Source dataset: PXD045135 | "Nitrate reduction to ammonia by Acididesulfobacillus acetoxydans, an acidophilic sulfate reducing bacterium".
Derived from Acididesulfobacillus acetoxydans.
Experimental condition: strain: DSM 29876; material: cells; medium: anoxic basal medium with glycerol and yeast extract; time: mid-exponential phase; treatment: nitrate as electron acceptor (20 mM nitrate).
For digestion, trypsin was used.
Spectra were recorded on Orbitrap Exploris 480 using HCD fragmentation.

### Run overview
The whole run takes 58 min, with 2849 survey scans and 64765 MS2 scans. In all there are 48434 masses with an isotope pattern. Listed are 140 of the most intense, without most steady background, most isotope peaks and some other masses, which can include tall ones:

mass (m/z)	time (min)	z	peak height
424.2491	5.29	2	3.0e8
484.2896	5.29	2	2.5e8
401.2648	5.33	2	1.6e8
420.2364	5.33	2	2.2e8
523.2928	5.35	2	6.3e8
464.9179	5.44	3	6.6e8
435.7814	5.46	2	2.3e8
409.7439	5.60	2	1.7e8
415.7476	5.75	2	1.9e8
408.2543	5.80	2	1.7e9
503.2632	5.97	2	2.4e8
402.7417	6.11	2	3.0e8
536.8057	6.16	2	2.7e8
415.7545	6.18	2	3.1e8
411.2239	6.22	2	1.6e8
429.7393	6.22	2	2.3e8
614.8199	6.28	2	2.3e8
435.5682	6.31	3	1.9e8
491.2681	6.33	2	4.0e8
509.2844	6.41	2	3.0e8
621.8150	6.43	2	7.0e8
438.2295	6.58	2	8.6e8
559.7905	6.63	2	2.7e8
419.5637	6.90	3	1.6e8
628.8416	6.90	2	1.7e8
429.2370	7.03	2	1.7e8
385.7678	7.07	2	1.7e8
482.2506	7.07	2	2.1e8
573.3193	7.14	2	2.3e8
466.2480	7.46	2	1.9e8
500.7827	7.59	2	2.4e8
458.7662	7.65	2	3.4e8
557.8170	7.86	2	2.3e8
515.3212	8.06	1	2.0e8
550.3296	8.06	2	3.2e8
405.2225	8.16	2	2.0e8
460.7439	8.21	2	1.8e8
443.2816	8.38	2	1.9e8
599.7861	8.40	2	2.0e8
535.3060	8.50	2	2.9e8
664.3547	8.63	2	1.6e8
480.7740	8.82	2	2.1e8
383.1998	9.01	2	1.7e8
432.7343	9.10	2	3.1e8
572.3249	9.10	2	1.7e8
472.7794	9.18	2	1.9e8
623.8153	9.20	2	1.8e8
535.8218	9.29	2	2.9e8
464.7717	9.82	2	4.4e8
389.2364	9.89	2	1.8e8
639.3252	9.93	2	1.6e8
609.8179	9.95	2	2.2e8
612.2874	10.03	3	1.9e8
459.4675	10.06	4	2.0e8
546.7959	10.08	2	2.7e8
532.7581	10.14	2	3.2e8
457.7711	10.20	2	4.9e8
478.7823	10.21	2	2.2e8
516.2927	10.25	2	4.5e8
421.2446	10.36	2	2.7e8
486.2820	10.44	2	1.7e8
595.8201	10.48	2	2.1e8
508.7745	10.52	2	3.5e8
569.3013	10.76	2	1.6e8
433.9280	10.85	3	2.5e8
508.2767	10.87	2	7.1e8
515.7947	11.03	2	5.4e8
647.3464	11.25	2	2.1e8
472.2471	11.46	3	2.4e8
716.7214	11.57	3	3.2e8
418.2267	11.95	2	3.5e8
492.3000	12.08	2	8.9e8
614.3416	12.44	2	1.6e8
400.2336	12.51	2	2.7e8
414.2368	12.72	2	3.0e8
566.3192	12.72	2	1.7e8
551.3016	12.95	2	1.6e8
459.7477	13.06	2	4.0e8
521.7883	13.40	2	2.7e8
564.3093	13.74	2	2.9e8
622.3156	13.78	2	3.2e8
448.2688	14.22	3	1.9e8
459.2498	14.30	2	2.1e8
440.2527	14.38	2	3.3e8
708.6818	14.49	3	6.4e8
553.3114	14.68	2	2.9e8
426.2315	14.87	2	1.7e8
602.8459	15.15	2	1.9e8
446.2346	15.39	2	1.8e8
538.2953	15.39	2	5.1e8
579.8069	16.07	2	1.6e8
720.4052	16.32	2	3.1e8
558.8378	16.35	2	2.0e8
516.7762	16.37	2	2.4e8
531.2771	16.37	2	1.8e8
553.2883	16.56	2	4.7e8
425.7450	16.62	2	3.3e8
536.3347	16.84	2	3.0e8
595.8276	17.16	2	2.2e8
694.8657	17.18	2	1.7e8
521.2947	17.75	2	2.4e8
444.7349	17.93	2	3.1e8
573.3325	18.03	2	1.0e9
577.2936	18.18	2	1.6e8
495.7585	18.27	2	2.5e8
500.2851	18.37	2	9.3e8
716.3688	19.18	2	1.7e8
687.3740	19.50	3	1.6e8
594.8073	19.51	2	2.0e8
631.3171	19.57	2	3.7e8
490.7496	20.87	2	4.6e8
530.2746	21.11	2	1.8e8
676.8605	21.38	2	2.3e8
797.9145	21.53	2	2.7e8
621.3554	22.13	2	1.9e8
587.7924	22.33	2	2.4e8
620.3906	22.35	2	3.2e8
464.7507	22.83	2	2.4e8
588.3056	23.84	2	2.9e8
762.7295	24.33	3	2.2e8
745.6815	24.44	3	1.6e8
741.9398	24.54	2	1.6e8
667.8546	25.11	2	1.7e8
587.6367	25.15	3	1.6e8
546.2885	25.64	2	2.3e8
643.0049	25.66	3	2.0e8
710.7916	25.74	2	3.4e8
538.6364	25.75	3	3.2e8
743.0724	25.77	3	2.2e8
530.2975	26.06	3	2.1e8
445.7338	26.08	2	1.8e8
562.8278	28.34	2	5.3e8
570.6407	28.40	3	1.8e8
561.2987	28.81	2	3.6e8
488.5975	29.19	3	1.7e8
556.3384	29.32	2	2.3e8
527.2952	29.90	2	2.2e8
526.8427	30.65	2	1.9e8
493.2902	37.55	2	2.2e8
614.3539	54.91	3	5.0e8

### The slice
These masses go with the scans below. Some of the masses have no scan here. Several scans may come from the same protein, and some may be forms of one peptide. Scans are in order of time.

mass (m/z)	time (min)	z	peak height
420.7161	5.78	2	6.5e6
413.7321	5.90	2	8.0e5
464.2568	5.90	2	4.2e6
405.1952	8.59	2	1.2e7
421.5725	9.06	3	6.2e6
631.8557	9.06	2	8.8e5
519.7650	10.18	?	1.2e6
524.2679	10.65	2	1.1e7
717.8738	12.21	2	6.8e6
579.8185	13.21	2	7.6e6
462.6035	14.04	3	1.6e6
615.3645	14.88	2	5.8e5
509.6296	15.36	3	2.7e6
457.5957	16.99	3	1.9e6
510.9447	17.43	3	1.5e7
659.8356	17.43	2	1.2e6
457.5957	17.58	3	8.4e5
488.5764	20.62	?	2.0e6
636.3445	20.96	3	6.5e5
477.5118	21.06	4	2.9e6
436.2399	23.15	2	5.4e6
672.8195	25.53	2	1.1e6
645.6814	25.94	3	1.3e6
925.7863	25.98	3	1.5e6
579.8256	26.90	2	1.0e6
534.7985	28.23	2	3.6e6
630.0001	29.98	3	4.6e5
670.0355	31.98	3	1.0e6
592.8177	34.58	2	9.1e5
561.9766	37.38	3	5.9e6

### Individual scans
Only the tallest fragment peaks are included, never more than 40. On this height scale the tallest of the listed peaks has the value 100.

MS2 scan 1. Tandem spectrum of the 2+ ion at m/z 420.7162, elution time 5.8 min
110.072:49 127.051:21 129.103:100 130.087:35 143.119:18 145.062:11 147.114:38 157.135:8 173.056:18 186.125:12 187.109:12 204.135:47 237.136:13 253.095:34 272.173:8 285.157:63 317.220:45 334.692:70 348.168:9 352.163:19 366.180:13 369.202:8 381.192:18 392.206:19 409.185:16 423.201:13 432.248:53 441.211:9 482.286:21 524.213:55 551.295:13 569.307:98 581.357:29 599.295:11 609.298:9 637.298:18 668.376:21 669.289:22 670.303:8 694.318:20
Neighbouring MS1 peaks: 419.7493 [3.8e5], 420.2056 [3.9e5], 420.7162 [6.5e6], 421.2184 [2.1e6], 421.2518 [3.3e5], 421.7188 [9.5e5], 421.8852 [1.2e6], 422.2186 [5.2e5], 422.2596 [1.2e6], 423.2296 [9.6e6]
Top candidate: GDVHDLGK
ID confidence: high, 99%
From: Cobalamin (Vitamin B12)-binding domain protein (DEACI_1432, A0A8S0W7H8)
Annotation: 129.103 is y1-H2O+, 569.307 is y5+, 334.692 is y6++, 285.157 is y5++, 524.213 is b5+, 432.248 is y4+, 110.072 is imm. H, 204.135 is y2+, 317.220 is y3+, 147.114 is y1+, 130.087 is y1-NH3+, 253.095 is HD internal, 668.376 is y6+, 694.318 is b7+, 392.206 is y7++, 352.163 is DVH internal, 381.192 is a4+, 637.298 is b6+, 173.056 is b2+, 409.185 is b4+, 366.180 is HDL internal, 423.201 is HDLG internal, 551.295 is y5-H2O+, 237.136 is VH internal, 187.109 is y2-NH3+, 186.125 is y2-H2O+, 145.062 is a2+, 609.298 is a6+

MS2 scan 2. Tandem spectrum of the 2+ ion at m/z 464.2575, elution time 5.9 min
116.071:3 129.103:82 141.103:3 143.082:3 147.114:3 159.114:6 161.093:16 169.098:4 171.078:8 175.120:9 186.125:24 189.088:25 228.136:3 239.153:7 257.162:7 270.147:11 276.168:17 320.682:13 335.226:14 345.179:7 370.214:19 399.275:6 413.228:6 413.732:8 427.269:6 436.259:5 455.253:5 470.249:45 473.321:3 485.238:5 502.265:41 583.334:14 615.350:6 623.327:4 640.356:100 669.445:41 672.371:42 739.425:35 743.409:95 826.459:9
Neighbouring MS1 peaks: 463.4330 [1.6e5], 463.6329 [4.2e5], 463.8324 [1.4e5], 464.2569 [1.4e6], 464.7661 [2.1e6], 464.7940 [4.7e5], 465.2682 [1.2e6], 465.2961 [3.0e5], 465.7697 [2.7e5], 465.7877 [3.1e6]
Top candidate: TSVGIGHTR
ID confidence: high, 99%
From: Glutamine--fructose-6-phosphate aminotransferase [isomerizing] (glmS, A0A8S0VW29)
Annotation: 640.356 is y6+, 470.249 is y4+, 739.425 is y7+, 189.088 is b2+, 370.214 is y7++, 276.168 is y2+, 161.093 is a2+, 583.334 is y5+, 320.682 is y6++, 270.147 is b3-H2O+, 826.459 is y8+, 175.120 is y1+, 413.732 is y8++, 171.078 is b2-H2O+, 345.179 is b4+, 413.228 is y3+, 455.253 is prec-H2O++, 623.327 is y6-NH3+, 228.136 is GIG internal

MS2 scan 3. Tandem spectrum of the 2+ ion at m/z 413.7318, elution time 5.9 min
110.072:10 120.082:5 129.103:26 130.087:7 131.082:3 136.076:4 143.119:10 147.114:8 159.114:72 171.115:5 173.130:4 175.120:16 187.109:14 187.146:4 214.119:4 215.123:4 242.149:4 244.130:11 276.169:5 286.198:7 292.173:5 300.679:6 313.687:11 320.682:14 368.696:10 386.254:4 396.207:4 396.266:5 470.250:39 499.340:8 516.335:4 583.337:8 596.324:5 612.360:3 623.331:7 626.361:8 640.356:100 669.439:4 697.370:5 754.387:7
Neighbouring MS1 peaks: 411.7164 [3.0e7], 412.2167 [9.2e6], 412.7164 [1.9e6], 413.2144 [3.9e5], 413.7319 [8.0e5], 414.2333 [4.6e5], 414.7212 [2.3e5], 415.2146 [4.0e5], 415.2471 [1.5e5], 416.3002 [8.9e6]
Relative to scan 2, this peptide measures about 101.05 Da lighter. The two peak together, so the shorter may have broken off the longer in the ion source. Shared peaks include that scan's y1+, y2+, y4+, y5+, y6+ and y6++. Shifted by that mass: that scan's b4+ to 244.130 (b3+ here).
Top candidate: SVGIGHTR
ID confidence: high, 98%
From: Glutamine--fructose-6-phosphate aminotransferase [isomerizing] (glmS, A0A8S0VW29)
Annotation: 640.356 is y6+, 159.114 is a2+, 470.250 is y4+, 175.120 is y1+, 320.682 is y6++, 187.109 is b2+, 244.130 is b3+, 110.072 is imm. H, 143.119 is GI-CO internal, 583.337 is y5+, 623.331 is y6-NH3+, 276.169 is y2+, 171.115 is GI internal, 292.173 is y5++, 396.207 is y3-NH3+

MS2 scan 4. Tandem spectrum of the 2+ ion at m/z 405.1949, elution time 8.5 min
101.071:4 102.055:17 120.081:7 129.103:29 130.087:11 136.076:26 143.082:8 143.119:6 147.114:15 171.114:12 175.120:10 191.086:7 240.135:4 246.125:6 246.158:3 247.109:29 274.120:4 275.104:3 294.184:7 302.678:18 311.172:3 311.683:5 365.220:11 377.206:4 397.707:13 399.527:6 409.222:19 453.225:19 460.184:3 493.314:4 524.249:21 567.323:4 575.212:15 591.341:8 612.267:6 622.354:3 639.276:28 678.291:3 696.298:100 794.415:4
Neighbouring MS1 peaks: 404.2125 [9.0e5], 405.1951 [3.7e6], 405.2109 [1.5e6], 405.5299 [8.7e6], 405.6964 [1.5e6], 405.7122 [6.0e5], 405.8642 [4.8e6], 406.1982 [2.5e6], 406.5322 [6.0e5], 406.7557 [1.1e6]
Top candidate: LGDDYAR
ID confidence: high, 99%
From: Glutamine--fructose-6-phosphate aminotransferase [isomerizing] (glmS, A0A8S0VW29)
Annotation: 696.298 is y6+, 639.276 is y5+, 136.076 is imm. Y, 524.249 is y4+, 409.222 is y3+, 171.114 is b2+, 175.120 is y1+, 143.119 is a2+, 678.291 is y6-H2O+, 246.158 is y2+

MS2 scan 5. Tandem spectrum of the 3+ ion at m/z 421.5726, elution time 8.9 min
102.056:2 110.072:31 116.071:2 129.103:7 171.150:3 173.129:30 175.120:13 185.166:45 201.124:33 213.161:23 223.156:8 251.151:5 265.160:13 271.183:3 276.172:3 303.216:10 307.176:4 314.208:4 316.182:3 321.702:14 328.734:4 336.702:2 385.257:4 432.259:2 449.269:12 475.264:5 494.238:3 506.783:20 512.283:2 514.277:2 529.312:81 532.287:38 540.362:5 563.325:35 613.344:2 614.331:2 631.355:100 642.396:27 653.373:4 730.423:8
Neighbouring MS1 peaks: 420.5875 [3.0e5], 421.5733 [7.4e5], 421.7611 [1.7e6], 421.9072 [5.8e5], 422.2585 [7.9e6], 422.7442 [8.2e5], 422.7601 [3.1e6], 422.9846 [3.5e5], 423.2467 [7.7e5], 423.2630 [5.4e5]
Top candidate: HLDQVERPLR
ID confidence: high, 99%
From: CoA-substrate-specific enzyme activase domain protein (DEACI_2070, A0A8S0WNM3)
Annotation: 563.325 is y9++, 110.072 is imm. H, 506.783 is y8++, 175.120 is y1+, 449.269 is y7++, 223.156 is a2+, 251.151 is b2+, 653.373 is y5-NH3+, 385.257 is y3+, 271.183 is y4++, 494.238 is b4+, 102.056 is imm. E
Probable second peptide in the scan: SLLPEKR, 2+, precursor 421.76. Ions: 201.124 is b2+, 303.216 is y2+, 314.208 is b3+, 432.259 is y3+, 529.312 is y4+, 642.396 is y5+

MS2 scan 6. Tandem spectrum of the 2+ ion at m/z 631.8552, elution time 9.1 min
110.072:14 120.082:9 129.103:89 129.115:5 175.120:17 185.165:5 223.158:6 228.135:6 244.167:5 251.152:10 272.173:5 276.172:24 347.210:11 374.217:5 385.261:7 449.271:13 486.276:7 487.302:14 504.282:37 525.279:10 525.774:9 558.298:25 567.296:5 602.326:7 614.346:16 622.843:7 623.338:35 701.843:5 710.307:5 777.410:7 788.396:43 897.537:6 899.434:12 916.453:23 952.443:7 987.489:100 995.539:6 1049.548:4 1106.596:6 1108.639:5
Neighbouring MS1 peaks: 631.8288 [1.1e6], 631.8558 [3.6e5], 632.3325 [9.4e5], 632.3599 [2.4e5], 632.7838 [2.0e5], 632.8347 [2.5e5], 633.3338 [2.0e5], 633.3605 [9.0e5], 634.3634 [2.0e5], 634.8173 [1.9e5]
Same neutral mass as scan 5, in a different charge state and at about the same time. Shared peaks include scan 5's b2+, y1+, y3+ and y7++.
Top candidate: HLDQVERPLR
ID confidence: fairly high, 90%
From: CoA-substrate-specific enzyme activase domain protein (DEACI_2070, A0A8S0WNM3)
Annotation: 175.120 is y1+, 110.072 is imm. H, 449.271 is y7++, 251.152 is b2+, 385.261 is y3+, 223.158 is a2+, 995.539 is y8-NH3+, 897.537 is y7+, 129.115 is imm. R

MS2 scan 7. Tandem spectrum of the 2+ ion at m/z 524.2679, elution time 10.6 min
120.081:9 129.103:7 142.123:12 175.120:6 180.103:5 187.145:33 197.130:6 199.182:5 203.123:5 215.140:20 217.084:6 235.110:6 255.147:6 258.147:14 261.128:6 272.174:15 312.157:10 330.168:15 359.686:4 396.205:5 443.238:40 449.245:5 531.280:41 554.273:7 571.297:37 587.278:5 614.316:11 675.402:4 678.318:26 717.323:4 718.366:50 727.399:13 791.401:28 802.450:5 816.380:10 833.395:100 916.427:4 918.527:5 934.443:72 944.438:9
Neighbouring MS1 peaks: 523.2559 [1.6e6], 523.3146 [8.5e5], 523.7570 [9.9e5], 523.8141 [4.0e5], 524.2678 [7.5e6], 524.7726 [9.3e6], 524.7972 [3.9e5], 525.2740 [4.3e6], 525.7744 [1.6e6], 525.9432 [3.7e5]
Top candidate: ITDFQGNPR
ID confidence: high, 99%
From: Glutamine--fructose-6-phosphate aminotransferase [isomerizing] (glmS, A0A8S0VW29)
Annotation: 833.395 is y7+, 934.443 is y8+, 718.366 is y6+, 443.238 is y4+, 571.297 is y5+, 187.145 is a2+, 215.140 is b2+, 330.168 is b3+, 272.174 is y2+, 312.157 is b3-H2O+, 120.081 is imm. F, 554.273 is y5-NH3+, 175.120 is y1+, 255.147 is y2-NH3+, 217.084 is TD internal, 197.130 is b2-H2O+, 359.686 is y6++, 916.427 is y8-H2O+
Probable second peptide in the scan: SGIIM(ox)PDTAK, 2+, precursor 524.77. Ions: 258.147 is b3+, 531.280 is y5+, 678.318 is y6+, 791.401 is y7+

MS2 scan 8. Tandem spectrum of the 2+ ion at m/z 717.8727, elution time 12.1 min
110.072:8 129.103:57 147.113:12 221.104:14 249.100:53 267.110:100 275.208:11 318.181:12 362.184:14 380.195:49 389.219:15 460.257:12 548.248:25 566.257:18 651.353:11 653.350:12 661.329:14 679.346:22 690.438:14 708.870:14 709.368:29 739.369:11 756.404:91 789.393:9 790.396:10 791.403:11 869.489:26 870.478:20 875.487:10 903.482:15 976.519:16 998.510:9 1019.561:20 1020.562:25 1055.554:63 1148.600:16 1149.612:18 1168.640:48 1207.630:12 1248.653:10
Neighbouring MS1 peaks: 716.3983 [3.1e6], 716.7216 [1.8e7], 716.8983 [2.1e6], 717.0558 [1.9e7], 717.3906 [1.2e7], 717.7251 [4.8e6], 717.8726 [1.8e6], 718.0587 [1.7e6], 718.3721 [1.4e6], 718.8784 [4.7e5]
Top candidate: EHLGELPAQAAGNK
ID confidence: high, 99%
From: CoA-substrate-specific enzyme activase domain protein (DEACI_2070, A0A8S0WNM3)
Annotation: 267.110 is b2+, 756.404 is y8+, 1055.554 is y11+, 129.103 is y1-H2O+, 249.100 is b2-H2O+, 380.195 is b3+, 1168.640 is y12+, 709.368 is prec-NH3++, 869.489 is y9+, 548.248 is b5-H2O+, 679.346 is b6+, 566.257 is b5+, 389.219 is y4+, 708.870 is prec-H2O++, 362.184 is b3-H2O+, 661.329 is b6-H2O+, 318.181 is y3+, 147.113 is y1+, 460.257 is y5+, 653.350 is y13++, 651.353 is a6+, 739.369 is y8-NH3+, 110.072 is imm. H

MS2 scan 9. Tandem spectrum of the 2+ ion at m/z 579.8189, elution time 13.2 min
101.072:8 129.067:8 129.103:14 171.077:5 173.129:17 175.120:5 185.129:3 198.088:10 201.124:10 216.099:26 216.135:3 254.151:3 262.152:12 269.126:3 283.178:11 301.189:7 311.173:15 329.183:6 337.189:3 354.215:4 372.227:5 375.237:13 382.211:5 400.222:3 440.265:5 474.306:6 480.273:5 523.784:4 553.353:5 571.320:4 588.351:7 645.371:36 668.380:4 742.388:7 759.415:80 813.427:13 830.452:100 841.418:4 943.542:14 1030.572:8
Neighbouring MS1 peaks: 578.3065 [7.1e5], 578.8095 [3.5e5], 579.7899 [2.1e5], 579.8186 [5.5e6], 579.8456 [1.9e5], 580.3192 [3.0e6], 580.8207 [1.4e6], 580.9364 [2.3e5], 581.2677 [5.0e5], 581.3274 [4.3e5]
Top candidate: QTVAALLEDAK
ID confidence: low, 40%
From: CoA-substrate-specific enzyme activase domain protein (DEACI_2070, A0A8S0WNM3), if the peptide is right
Annotation: 830.452 is y8+, 759.415 is y7+, 311.173 is b3-H2O+, 129.103 is y1-H2O+, 813.427 is y8-NH3+, 201.124 is y2-NH3+, 1030.572 is y10+, 101.072 is a1+, 301.189 is a3+, 742.388 is y7-NH3+, 329.183 is b3+, 382.211 is b4-H2O+, 571.320 is prec-NH3++, 400.222 is b4+, 185.129 is AL internal

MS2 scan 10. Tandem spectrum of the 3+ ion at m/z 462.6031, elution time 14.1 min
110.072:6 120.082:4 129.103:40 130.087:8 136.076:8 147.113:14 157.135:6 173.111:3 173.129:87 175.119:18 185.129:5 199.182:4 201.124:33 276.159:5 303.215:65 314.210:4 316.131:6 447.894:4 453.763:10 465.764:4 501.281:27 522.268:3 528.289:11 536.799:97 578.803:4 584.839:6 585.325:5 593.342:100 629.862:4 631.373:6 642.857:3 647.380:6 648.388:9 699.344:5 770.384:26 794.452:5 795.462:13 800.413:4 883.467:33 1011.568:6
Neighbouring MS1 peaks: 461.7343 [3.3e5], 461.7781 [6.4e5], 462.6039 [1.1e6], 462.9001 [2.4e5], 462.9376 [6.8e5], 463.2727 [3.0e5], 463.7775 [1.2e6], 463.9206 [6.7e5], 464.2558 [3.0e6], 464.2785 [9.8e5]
Top candidate: SLIAAINERDKR
ID confidence: high, 99%
From: CoA-substrate-specific enzyme activase domain protein (DEACI_2070, A0A8S0WNM3)
Annotation: 593.342 is y10++, 536.799 is y9++, 173.129 is a2+, 303.215 is y2+, 201.124 is b2+, 501.281 is y8++, 175.119 is y1+, 528.289 is y9-NH3++, 157.135 is IA-CO internal, 185.129 is IA internal, 794.452 is b8-H2O+, 800.413 is y6-NH3+, 314.210 is b3+, 465.764 is y7++

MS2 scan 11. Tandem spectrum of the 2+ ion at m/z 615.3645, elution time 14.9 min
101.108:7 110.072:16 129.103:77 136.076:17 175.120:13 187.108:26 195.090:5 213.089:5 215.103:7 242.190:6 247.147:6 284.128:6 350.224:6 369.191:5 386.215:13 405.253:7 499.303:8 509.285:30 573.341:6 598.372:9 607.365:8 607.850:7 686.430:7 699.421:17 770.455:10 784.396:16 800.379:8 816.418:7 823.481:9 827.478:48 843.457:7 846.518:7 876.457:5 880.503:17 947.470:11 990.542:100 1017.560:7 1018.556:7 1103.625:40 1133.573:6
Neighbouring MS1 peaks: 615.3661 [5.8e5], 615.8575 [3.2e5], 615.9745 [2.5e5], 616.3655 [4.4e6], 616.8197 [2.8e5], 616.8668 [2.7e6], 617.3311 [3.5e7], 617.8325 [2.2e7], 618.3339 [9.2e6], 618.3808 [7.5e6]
Top candidate: LVHGHIADLVR
ID confidence: high, 99%
From: CoA-substrate-specific enzyme activase domain protein (DEACI_2070, A0A8S0WNM3)
Annotation: 509.285 is y9++, 880.503 is y8+, 110.072 is imm. H, 175.120 is y1+, 823.481 is y7+, 1018.556 is y9+ M+1, 686.430 is y6+, 843.457 is b8+, 1017.560 is y9+, 573.341 is y5+, 350.224 is b3+

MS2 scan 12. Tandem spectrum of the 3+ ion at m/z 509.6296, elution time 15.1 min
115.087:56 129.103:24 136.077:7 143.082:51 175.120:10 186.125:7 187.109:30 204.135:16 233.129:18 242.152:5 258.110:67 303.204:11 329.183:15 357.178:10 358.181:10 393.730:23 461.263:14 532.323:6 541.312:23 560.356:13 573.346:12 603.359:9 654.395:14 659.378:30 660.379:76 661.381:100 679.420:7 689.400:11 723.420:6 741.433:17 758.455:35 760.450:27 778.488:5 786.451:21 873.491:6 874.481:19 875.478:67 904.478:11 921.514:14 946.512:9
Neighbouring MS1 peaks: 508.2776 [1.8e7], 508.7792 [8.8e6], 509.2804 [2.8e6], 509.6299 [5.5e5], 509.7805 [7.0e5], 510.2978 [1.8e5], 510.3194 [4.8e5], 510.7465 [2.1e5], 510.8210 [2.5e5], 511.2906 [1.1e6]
Top candidate: RLAAELSPEGLSKR
ID confidence: fairly high, 90%
From: CoA-substrate-specific enzyme activase domain protein (DEACI_2070, A0A8S0WNM3)
Annotation: 393.730 is y7++, 541.312 is b5+, 786.451 is y7+, 741.433 is b7+, 654.395 is b6+, 560.356 is y5+, 689.400 is y6+, 175.120 is y1+, 873.491 is y8+, 723.420 is b7-H2O+
Probable second peptide in the scan: AADVGADLVGK, 2+, precursor 508.28. Ions: 143.082 is b2+, 204.135 is y2+, 258.110 is b3+, 303.204 is y3+, 357.178 is b4+, 659.378 is y7+

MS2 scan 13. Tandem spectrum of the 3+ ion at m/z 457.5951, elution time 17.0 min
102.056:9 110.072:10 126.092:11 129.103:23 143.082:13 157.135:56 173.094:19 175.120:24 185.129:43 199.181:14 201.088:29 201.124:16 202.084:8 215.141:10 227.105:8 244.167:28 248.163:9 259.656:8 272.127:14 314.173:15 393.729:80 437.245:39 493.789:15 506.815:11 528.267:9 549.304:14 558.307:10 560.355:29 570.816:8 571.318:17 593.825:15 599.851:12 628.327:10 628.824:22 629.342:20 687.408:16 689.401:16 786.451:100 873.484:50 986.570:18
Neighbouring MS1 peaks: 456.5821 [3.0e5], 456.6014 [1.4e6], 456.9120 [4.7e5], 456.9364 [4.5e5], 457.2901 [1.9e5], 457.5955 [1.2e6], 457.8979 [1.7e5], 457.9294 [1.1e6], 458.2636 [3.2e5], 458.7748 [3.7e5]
Against scan 12, the neutral mass is about 156.10 Da lighter. Recurring here: that scan's y1+, y5+, y6+, y7+, y7++ and y8+.
Top candidate: LAAELSPEGLSKR
ID confidence: high, 99%
From: CoA-substrate-specific enzyme activase domain protein (DEACI_2070, A0A8S0WNM3)
Annotation: 786.451 is y7+, 393.729 is y7++, 157.135 is a2+, 873.484 is y8+, 185.129 is b2+, 437.245 is y8++, 201.088 is AE internal, 560.355 is y5+, 175.120 is y1+, 629.342 is y12++, 173.094 is AE-CO internal, 986.570 is y9+, 201.124 is LS internal, 689.401 is y6+, 593.825 is y11++, 493.789 is y9++, 314.173 is AEL internal, 272.127 is AAE internal, 549.304 is y10-H2O++, 143.082 is AA internal, 558.307 is y10++, 102.056 is imm. E, 227.105 is PE internal

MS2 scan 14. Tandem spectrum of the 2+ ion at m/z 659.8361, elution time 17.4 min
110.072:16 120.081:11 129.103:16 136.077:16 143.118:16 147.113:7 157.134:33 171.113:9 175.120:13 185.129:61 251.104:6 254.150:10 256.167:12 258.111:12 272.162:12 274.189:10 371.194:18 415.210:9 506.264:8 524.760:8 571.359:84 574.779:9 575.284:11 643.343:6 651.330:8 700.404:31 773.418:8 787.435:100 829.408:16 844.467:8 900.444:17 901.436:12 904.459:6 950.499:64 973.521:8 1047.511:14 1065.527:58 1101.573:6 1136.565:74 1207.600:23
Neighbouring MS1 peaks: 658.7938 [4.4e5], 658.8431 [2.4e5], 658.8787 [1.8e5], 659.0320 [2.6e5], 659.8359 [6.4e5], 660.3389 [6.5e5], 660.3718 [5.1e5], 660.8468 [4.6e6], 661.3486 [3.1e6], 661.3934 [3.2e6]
Top candidate: GLTFAGNKDMHK
ID confidence: high, 99%
From: Glutamine--fructose-6-phosphate aminotransferase [isomerizing] (glmS, A0A8S0VW29)
Annotation: 900.444 is y8+, 129.103 is y1-H2O+, 143.118 is a2+, 110.072 is imm. H, 829.408 is y7+, 1047.511 is y9+, 272.162 is b3+, 575.284 is y10++ M+1, 120.081 is imm. F, 254.150 is b3-H2O+, 415.210 is y3+, 171.113 is b2+, 574.779 is y10++, 651.330 is prec-NH3++, 147.113 is y1+, 904.459 is b9+

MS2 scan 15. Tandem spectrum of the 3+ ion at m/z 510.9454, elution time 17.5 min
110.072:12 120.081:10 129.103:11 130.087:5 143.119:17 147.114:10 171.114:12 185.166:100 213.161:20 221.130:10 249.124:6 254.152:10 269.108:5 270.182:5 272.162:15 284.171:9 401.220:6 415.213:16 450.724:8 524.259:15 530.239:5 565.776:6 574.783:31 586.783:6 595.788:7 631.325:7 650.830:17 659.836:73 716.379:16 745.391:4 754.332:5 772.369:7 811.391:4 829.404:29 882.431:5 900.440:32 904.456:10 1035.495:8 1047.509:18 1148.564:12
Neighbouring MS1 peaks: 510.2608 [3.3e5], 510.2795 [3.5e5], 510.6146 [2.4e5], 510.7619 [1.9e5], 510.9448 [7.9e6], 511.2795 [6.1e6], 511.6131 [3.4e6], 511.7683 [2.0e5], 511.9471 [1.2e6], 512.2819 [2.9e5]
Against scan 14, the neutral mass is about 212.16 Da heavier. The two peak together, so the shorter may have broken off the longer in the ion source. Recurring here: scan 14's y1+, y3+, y7+, y8+, y9+ and y10++.
Top candidate: VIGLTFAGNKDMHK
ID confidence: high, 99%
From: Glutamine--fructose-6-phosphate aminotransferase [isomerizing] (glmS, A0A8S0VW29)
Annotation: 185.166 is a2+, 659.836 is y12++, 900.440 is y8+, 574.783 is y10++, 829.404 is y7+, 213.161 is b2+, 1047.509 is y9+, 650.830 is y12-H2O++, 143.119 is IG-CO internal, 415.213 is y3+, 716.379 is y13++, 272.162 is GLT internal, 524.259 is y9++, 171.114 is IG internal, 1148.564 is y10+, 110.072 is imm. H, 129.103 is y1-H2O+, 147.114 is y1+, 120.081 is imm. F, 221.130 is TF-CO internal, 254.152 is GLT-H2O internal, 284.171 is y2+, 450.724 is y8++, 631.325 is y11++, 249.124 is TF internal, 565.776 is y10-H2O++, 530.239 is y4+, 130.087 is y1-NH3+, 269.108 is MH internal, 270.182 is b3+, 882.431 is y8-H2O+, 811.391 is y7-H2O+

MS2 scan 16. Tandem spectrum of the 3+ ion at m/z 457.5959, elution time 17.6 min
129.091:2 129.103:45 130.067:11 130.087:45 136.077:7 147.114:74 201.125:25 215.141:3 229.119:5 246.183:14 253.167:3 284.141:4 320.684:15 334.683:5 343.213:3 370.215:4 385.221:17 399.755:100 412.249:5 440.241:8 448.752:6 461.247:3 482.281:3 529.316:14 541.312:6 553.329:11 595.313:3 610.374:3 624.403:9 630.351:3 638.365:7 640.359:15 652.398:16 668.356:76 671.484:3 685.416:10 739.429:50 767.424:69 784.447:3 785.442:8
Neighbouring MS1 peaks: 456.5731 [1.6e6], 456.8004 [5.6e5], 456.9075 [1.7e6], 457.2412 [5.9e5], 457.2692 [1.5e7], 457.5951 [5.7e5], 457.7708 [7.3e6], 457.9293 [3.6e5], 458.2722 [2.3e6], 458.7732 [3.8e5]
Top candidate: RLAAELSPEGLSK
ID confidence: fairly high, 90%
From: CoA-substrate-specific enzyme activase domain protein (DEACI_2070, A0A8S0WNM3)
Annotation: 147.114 is y1+, 130.087 is y1-NH3+, 129.103 is y1-H2O+, 541.312 is b5+, 630.351 is y6+, 253.167 is b2-NH3+

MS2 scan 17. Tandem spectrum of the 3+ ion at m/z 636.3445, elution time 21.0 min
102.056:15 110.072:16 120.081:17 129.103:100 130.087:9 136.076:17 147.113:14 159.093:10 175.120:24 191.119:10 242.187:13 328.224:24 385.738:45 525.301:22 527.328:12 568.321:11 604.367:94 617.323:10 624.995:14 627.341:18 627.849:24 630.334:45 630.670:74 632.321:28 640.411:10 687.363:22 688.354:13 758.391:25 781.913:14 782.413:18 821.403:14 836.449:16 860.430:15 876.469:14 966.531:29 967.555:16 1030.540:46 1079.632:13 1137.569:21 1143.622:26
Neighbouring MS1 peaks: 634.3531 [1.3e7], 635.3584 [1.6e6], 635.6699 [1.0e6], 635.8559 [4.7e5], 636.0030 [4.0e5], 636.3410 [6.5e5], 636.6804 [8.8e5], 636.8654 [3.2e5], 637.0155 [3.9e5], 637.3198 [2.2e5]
Top candidate: AFDRLEIYEDRVKPR
ID confidence: low, 60%
From: CoA-substrate-specific enzyme activase domain protein (DEACI_2070, A0A8S0WNM3), if the peptide is right
Annotation: 630.670 is prec-NH3+++, 630.334 is prec-H2O+++, 385.738 is y6++, 328.224 is y5++, 175.120 is y1+, 525.301 is y12+++, 1137.569 is b9+, 120.081 is imm. F, 136.076 is imm. Y, 836.449 is y13-NH3++, 102.056 is imm. E, 191.119 is a2+

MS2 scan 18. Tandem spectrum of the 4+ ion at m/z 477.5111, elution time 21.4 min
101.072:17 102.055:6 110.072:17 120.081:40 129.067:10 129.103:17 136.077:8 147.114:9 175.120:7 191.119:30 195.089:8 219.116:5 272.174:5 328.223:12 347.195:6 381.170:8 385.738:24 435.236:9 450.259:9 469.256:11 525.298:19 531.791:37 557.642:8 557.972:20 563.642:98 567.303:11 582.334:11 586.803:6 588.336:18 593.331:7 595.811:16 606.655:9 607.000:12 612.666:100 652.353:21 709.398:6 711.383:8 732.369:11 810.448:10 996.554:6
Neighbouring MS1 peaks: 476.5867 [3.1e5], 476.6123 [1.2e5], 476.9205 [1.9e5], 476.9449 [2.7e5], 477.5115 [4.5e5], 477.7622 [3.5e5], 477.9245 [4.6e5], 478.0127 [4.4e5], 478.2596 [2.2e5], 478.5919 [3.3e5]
Top candidate: AFDRLEIYEDRVKPR
ID confidence: high, 99%
From: CoA-substrate-specific enzyme activase domain protein (DEACI_2070, A0A8S0WNM3)
Annotation: 612.666 is y14+++, 563.642 is y13+++, 120.081 is imm. F, 531.791 is y8++, 191.119 is a2+, 385.738 is y6++, 525.298 is y12+++, 588.336 is y9++, 328.223 is y5++, 732.369 is b6+, 450.259 is y7++, 136.077 is imm. Y, 175.120 is y1+, 102.055 is imm. E, 709.398 is y11++, 272.174 is y2+, 219.116 is b2+

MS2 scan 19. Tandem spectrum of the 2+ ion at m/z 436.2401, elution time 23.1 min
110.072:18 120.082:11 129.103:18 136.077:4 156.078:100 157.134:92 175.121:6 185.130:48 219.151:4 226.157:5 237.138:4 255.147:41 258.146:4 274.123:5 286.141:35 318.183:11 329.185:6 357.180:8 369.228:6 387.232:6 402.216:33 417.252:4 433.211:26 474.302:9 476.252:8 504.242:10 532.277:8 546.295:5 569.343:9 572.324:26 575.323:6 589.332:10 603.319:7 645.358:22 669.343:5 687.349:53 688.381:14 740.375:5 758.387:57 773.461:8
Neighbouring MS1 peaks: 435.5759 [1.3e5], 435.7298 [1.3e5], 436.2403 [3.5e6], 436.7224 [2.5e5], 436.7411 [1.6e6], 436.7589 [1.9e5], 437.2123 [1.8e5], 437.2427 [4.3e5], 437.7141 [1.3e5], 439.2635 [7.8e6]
Top candidate: IADGIFVH
ID confidence: high, 99%
From: Cobalamin (Vitamin B12)-binding domain protein (DEACI_1432, A0A8S0W7H8)
Annotation: 156.078 is y1+, 157.134 is a2+, 758.387 is y7+, 687.349 is y6+, 185.130 is b2+, 255.147 is y2+, 286.141 is DGI internal, 402.216 is y3+, 433.211 is DGIF internal, 572.324 is y5+, 110.072 is imm. H, 318.183 is GIF internal, 120.082 is imm. F, 357.180 is b4+, 329.185 is a4+, 740.375 is y7-H2O+, 669.343 is y6-H2O+, 417.252 is GIFV internal, 237.138 is y2-H2O+

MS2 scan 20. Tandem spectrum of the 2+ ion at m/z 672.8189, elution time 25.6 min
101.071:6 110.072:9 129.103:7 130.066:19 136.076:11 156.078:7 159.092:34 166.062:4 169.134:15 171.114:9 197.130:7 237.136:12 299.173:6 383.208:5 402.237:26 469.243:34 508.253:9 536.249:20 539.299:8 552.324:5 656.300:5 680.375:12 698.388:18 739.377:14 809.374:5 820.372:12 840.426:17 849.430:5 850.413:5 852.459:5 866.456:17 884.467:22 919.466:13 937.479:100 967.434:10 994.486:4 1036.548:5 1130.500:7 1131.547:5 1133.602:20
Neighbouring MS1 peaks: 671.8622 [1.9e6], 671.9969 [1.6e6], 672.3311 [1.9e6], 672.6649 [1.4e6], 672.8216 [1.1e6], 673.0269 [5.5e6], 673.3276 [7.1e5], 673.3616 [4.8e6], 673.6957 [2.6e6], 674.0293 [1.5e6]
Top candidate: ITYFGEAMEQR
ID confidence: fairly high, 90%
From: CoA-substrate-specific enzyme activase domain protein (DEACI_2070, A0A8S0WNM3)
Annotation: 820.372 is y7+, 136.076 is imm. Y, 967.434 is y8+, 197.130 is b2-H2O+, 1130.500 is y9+, 101.071 is imm. Q
Probable second peptide in the scan: LGTQGLQWPVPTAEHPGTK, 3+, precursor 673.03. Ions: 171.114 is b2+, 402.237 is y4+, 698.388 is b7+, 739.377 is y7+, 840.426 is y8+, 884.467 is b8+, 937.479 is y9+, 1036.548 is y10+, 1133.602 is y11+

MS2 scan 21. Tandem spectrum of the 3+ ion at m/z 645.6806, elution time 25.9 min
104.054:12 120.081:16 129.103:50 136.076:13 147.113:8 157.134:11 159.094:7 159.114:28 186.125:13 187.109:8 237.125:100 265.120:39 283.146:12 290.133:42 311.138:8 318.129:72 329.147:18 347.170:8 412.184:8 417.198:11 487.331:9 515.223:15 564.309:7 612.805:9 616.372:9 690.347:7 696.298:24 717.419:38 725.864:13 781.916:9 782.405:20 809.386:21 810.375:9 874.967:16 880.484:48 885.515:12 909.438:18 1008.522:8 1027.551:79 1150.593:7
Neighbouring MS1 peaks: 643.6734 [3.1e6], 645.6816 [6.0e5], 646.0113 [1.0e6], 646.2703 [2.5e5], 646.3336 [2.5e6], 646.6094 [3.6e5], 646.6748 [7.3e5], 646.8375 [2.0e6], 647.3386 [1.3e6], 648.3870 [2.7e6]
Top candidate: SVGKLAALEEKLGDDYAR
ID confidence: fairly high, 90%
From: Glutamine--fructose-6-phosphate aminotransferase [isomerizing] (glmS, A0A8S0VW29)
Annotation: 159.114 is a2+, 696.298 is y6+, 809.386 is y7+, 782.405 is y14++, 874.967 is y16++, 136.076 is imm. Y, 725.864 is y13++, 311.138 is y5-H2O++, 187.109 is b2+, 690.347 is y12++
Probable second peptide in the scan: TYFYTEAGIVK, 2+, precursor 646.33. Ions: 147.113 is y1+, 265.120 is b2+, 616.372 is y6+, 717.419 is y7+, 880.484 is y8+, 1027.551 is y9+

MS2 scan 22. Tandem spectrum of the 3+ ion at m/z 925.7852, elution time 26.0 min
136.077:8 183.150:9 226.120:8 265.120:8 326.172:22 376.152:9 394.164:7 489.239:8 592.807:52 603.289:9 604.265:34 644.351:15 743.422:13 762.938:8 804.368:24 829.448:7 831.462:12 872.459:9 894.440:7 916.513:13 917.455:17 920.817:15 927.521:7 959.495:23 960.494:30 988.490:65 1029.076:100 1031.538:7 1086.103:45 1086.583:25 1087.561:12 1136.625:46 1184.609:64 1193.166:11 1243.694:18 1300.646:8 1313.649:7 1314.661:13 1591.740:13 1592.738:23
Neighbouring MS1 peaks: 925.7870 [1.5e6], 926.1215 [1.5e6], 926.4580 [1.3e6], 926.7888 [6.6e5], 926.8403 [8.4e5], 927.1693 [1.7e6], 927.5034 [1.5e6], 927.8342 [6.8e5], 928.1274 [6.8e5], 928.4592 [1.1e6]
Top candidate: RAYPDSNIAPIDYDPGASEVNQLNR
ID confidence: fairly high, 90%
From: CoA-substrate-specific enzyme activase domain protein (DEACI_2070, A0A8S0WNM3)
Annotation: 988.490 is b9+, 1184.609 is y11+, 592.807 is y11++, 604.265 is PIDYD internal, 960.494 is a9+, 804.368 is b7+, 1592.738 is b14+ M+1, 959.495 is y8+, 326.172 is PID internal, 917.455 is b8+, 644.351 is y5+, 743.422 is y6+, 1591.740 is b14+, 1087.561 is y10+, 872.459 is y7+, 376.152 is YPD internal, 603.289 is b5+, 489.239 is PIDY internal, 136.077 is imm. Y, 226.120 is PGA internal, 1313.649 is b12+, 894.440 is y16++

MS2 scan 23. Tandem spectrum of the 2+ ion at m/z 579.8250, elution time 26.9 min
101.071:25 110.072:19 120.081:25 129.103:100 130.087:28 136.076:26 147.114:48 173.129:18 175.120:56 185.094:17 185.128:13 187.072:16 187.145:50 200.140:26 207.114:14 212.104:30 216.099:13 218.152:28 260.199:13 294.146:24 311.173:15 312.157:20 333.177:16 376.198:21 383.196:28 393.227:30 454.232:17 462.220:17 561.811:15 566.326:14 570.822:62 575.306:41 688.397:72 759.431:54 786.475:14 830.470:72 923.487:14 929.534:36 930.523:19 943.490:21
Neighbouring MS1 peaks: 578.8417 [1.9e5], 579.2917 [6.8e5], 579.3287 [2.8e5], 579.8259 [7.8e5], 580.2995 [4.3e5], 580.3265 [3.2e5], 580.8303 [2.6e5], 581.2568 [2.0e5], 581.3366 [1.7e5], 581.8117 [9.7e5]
Top candidate: QTVAALLEDAK
ID confidence: high, 99%
From: CoA-substrate-specific enzyme activase domain protein (DEACI_2070, A0A8S0WNM3)
Annotation: 129.103 is y1-H2O+, 830.470 is y8+, 688.397 is y6+, 570.822 is prec-H2O++, 759.431 is y7+, 147.114 is y1+, 575.306 is y5+, 929.534 is y9+, 212.104 is b2-H2O+, 130.087 is y1-NH3+, 218.152 is y2+, 383.196 is b4-NH3+, 200.140 is y2-H2O+, 101.071 is a1+, 312.157 is b3-NH3+, 454.232 is b5-NH3+, 462.220 is y4+, 187.072 is DA internal, 333.177 is y3+, 311.173 is b3-H2O+, 923.487 is b9-H2O+, 566.326 is b6-H2O+, 185.128 is AL internal

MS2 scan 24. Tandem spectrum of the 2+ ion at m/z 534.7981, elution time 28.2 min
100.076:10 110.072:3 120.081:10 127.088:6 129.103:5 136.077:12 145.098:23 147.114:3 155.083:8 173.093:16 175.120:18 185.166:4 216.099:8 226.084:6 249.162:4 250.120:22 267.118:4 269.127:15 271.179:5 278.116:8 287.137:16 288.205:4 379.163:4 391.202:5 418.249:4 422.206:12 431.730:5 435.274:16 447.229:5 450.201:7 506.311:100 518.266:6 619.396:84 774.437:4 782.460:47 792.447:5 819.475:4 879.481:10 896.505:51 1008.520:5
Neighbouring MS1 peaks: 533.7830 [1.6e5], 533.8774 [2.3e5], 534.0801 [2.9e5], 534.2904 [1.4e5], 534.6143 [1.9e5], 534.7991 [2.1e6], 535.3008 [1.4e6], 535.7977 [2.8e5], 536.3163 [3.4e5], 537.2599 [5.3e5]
Top candidate: ATNYIAFIR
ID confidence: high, 99%
From: CoA-substrate-specific enzyme activase domain protein (DEACI_2070, A0A8S0WNM3)
Annotation: 506.311 is y4+, 619.396 is y5+, 896.505 is y7+, 782.460 is y6+, 145.098 is a2+, 250.120 is NY-CO internal, 175.120 is y1+, 287.137 is b3+, 435.274 is y3+, 173.093 is b2+, 269.127 is b3-H2O+, 422.206 is a4+, 136.077 is imm. Y, 879.481 is y7-NH3+, 120.081 is imm. F, 155.083 is b2-H2O+, 278.116 is NY internal, 216.099 is TN internal, 450.201 is b4+, 271.179 is y2-NH3+, 391.202 is NYI internal, 379.163 is TNY internal, 418.249 is y3-NH3+, 288.205 is y2+

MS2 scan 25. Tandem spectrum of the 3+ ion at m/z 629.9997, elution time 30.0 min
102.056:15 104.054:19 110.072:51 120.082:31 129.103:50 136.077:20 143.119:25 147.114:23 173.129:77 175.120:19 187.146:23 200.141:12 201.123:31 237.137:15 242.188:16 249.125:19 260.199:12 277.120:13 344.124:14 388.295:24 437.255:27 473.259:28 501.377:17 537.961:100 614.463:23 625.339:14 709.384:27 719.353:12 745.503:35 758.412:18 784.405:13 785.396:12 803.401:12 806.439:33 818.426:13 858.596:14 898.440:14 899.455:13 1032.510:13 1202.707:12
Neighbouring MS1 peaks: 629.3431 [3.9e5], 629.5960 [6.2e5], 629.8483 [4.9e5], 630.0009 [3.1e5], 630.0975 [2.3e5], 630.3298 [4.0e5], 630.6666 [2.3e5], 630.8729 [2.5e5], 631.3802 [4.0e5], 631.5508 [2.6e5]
Top candidate: FEPPHTIEQIAHLAER
ID confidence: fairly high, 90%
From: CoA-substrate-specific enzyme activase domain protein (DEACI_2070, A0A8S0WNM3)
Annotation: 537.961 is y14+++, 110.072 is imm. H, 806.439 is y14++, 120.082 is imm. F, 709.384 is y12++, 175.120 is y1+, 249.125 is a2+, 102.056 is imm. E, 625.339 is y5+, 784.405 is b14-NH3++, 277.120 is b2+
Probable second peptide in the scan: SIVHPSYNSNTLNNDIMLIKLK, 4+, precursor 629.34. Ions: 147.114 is y1+, 201.123 is b2+, 260.199 is y2+, 388.295 is y3+, 437.255 is b4+, 501.377 is y4+, 614.463 is y5+, 745.503 is y6+

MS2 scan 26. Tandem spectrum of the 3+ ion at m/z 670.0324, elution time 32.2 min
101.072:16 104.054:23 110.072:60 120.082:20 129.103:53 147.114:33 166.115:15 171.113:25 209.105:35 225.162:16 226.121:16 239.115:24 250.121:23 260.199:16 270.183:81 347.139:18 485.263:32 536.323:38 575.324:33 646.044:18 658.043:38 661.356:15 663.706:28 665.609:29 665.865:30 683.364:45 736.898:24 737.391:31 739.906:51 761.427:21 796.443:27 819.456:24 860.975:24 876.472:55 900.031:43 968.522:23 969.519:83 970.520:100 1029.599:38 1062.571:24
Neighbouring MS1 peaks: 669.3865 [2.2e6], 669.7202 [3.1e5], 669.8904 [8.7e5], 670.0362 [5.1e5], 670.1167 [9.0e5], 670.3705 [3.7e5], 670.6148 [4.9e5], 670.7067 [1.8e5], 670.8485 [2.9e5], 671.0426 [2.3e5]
Top candidate: HTILAPQMSPIHFQFLK
ID confidence: fairly high, 90%
From: CoA-substrate-specific enzyme activase domain protein (DEACI_2070, A0A8S0WNM3)
Annotation: 110.072 is imm. H, 129.103 is y1-H2O+, 536.323 is b5+, 1029.599 is y8+, 147.114 is y1+, 737.391 is b13++, 239.115 is b2+, 819.456 is y6+, 736.898 is y12++, 104.054 is imm. M, 120.082 is imm. F, 347.139 is QMS internal, 101.072 is imm. Q, 260.199 is y2+

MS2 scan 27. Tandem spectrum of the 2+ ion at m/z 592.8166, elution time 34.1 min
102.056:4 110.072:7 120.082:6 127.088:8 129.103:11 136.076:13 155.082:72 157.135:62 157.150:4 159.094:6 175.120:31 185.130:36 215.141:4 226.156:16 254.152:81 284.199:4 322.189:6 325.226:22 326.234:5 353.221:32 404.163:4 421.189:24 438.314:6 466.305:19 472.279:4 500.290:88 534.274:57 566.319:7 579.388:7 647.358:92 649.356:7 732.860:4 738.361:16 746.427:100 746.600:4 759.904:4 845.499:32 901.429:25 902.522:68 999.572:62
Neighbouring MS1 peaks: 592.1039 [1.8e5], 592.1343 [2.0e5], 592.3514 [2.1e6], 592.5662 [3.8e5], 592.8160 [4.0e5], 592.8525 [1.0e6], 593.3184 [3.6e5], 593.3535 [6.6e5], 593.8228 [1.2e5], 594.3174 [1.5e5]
Top candidate: ALVYGDLFMR
ID confidence: medium, 80%
From: CoA-substrate-specific enzyme activase domain protein (DEACI_2070, A0A8S0WNM3), if the peptide is right
Annotation: 157.135 is a2+, 185.130 is b2+, 175.120 is y1+, 901.429 is y7+, 738.361 is y6+, 136.076 is imm. Y, 566.319 is y4+, 120.082 is imm. F, 284.199 is b3+
Probable second peptide in the scan: ALPGVVLIMDR, 2+, precursor 592.35. Ions: 421.189 is y3+, 534.274 is y4+, 647.358 is y5+, 746.427 is y6+, 845.499 is y7+, 902.522 is y8+, 999.572 is y9+

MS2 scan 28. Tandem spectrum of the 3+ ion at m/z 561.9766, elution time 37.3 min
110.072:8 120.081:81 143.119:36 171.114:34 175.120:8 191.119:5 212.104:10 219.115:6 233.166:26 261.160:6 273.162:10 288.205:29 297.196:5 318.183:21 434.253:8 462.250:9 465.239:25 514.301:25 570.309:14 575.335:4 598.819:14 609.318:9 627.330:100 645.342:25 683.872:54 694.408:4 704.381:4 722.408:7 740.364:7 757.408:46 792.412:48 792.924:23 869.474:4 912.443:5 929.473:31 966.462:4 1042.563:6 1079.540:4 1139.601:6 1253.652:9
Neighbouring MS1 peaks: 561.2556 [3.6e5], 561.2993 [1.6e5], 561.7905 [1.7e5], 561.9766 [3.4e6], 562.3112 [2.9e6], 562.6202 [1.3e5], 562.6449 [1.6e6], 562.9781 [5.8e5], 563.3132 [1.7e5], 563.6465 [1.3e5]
Top candidate: VAFLGGPLHFMPELR
ID confidence: high, 99%
From: CoA-substrate-specific enzyme activase domain protein (DEACI_2070, A0A8S0WNM3)
Annotation: 627.330 is y11++, 120.081 is imm. F, 683.872 is y12++, 792.412 is y6+, 757.408 is y13++, 143.119 is a2+, 171.114 is b2+, 929.473 is y7+, 288.205 is y2+, 233.166 is FL-CO internal, 645.342 is y5+, 465.239 is y7++, 514.301 is y4+, 792.924 is y14++, 318.183 is b3+, 598.819 is y10++, 570.309 is y9++, 212.104 is GGP internal, 1253.652 is y11+, 175.120 is y1+, 110.072 is imm. H, 219.115 is AF internal, 1139.601 is y9+, 261.160 is FL internal, 1042.563 is y8+, 191.119 is AF-CO internal, 912.443 is y7-NH3+

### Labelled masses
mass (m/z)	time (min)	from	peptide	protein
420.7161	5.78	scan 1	GDVHDLGK	Cobalamin (Vitamin B12)-binding domain protein (A0A8S0W7H8)
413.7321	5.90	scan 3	SVGIGHTR	glmS
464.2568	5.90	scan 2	TSVGIGHTR	glmS
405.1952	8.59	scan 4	LGDDYAR	glmS
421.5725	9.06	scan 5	HLDQVERPLR	CoA-substrate-specific enzyme activase domain protein (A0A8S0WNM3)
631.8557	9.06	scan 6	HLDQVERPLR	CoA-substrate-specific enzyme activase domain protein (A0A8S0WNM3)
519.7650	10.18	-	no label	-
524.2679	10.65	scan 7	ITDFQGNPR	glmS
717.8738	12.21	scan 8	EHLGELPAQAAGNK	CoA-substrate-specific enzyme activase domain protein (A0A8S0WNM3)
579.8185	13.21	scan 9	QTVAALLEDAK (only a guess)	CoA-substrate-specific enzyme activase domain protein (A0A8S0WNM3), if the peptide is right
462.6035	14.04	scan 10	SLIAAINERDKR	CoA-substrate-specific enzyme activase domain protein (A0A8S0WNM3)
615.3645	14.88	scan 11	LVHGHIADLVR	CoA-substrate-specific enzyme activase domain protein (A0A8S0WNM3)
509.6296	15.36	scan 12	RLAAELSPEGLSKR	CoA-substrate-specific enzyme activase domain protein (A0A8S0WNM3)
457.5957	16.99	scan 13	LAAELSPEGLSKR	CoA-substrate-specific enzyme activase domain protein (A0A8S0WNM3)
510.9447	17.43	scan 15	VIGLTFAGNKDMHK	glmS
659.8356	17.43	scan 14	GLTFAGNKDMHK	glmS
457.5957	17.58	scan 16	RLAAELSPEGLSK	CoA-substrate-specific enzyme activase domain protein (A0A8S0WNM3)
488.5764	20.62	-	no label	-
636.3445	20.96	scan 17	AFDRLEIYEDRVKPR (uncertain)	CoA-substrate-specific enzyme activase domain protein (A0A8S0WNM3), if the peptide is right
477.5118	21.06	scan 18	AFDRLEIYEDRVKPR	CoA-substrate-specific enzyme activase domain protein (A0A8S0WNM3)
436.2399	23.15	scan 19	IADGIFVH	Cobalamin (Vitamin B12)-binding domain protein (A0A8S0W7H8)
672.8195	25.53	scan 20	ITYFGEAMEQR	CoA-substrate-specific enzyme activase domain protein (A0A8S0WNM3)
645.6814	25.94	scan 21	SVGKLAALEEKLGDDYAR	glmS
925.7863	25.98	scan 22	RAYPDSNIAPIDYDPGASEVNQLNR	CoA-substrate-specific enzyme activase domain protein (A0A8S0WNM3)
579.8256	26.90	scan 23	QTVAALLEDAK	CoA-substrate-specific enzyme activase domain protein (A0A8S0WNM3)
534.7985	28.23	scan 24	ATNYIAFIR	CoA-substrate-specific enzyme activase domain protein (A0A8S0WNM3)
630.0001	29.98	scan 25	FEPPHTIEQIAHLAER	CoA-substrate-specific enzyme activase domain protein (A0A8S0WNM3)
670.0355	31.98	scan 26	HTILAPQMSPIHFQFLK	CoA-substrate-specific enzyme activase domain protein (A0A8S0WNM3)
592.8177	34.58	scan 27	ALVYGDLFMR (uncertain)	CoA-substrate-specific enzyme activase domain protein (A0A8S0WNM3), if the peptide is right
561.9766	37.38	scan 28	VAFLGGPLHFMPELR	CoA-substrate-specific enzyme activase domain protein (A0A8S0WNM3)

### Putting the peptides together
- Scans 1 and 19: 2 peptides of Cobalamin (Vitamin B12)-binding domain protein (DEACI_1432, A0A8S0W7H8). These scans cover residues 98-105 and 202-209 of its 209 residues.
- Scans 2, 3, 4, 7, 14, 15 and 21: 7 peptides of Glutamine--fructose-6-phosphate aminotransferase [isomerizing] (glmS, A0A8S0VW29). These scans cover residues 48-74, 222-230 and 543-556 of its 608 residues.
- Scans 5, 6, 8, 10, 11, 12, 13, 16, 18, 20, 22, 23, 24, 25, 26 and 28: 15 peptides of CoA-substrate-specific enzyme activase domain protein (DEACI_2070, A0A8S0WNM3). These scans cover residues 39-49, 108-118, 209-223, 725-735, 800-813, 888-897, 972-983, 1007-1023, 1093-1101, 1200-1214, 1301-1316, 1369-1393 and 1403-1416 of its 1419 residues. Scans 9, 17 and 27 may belong here too.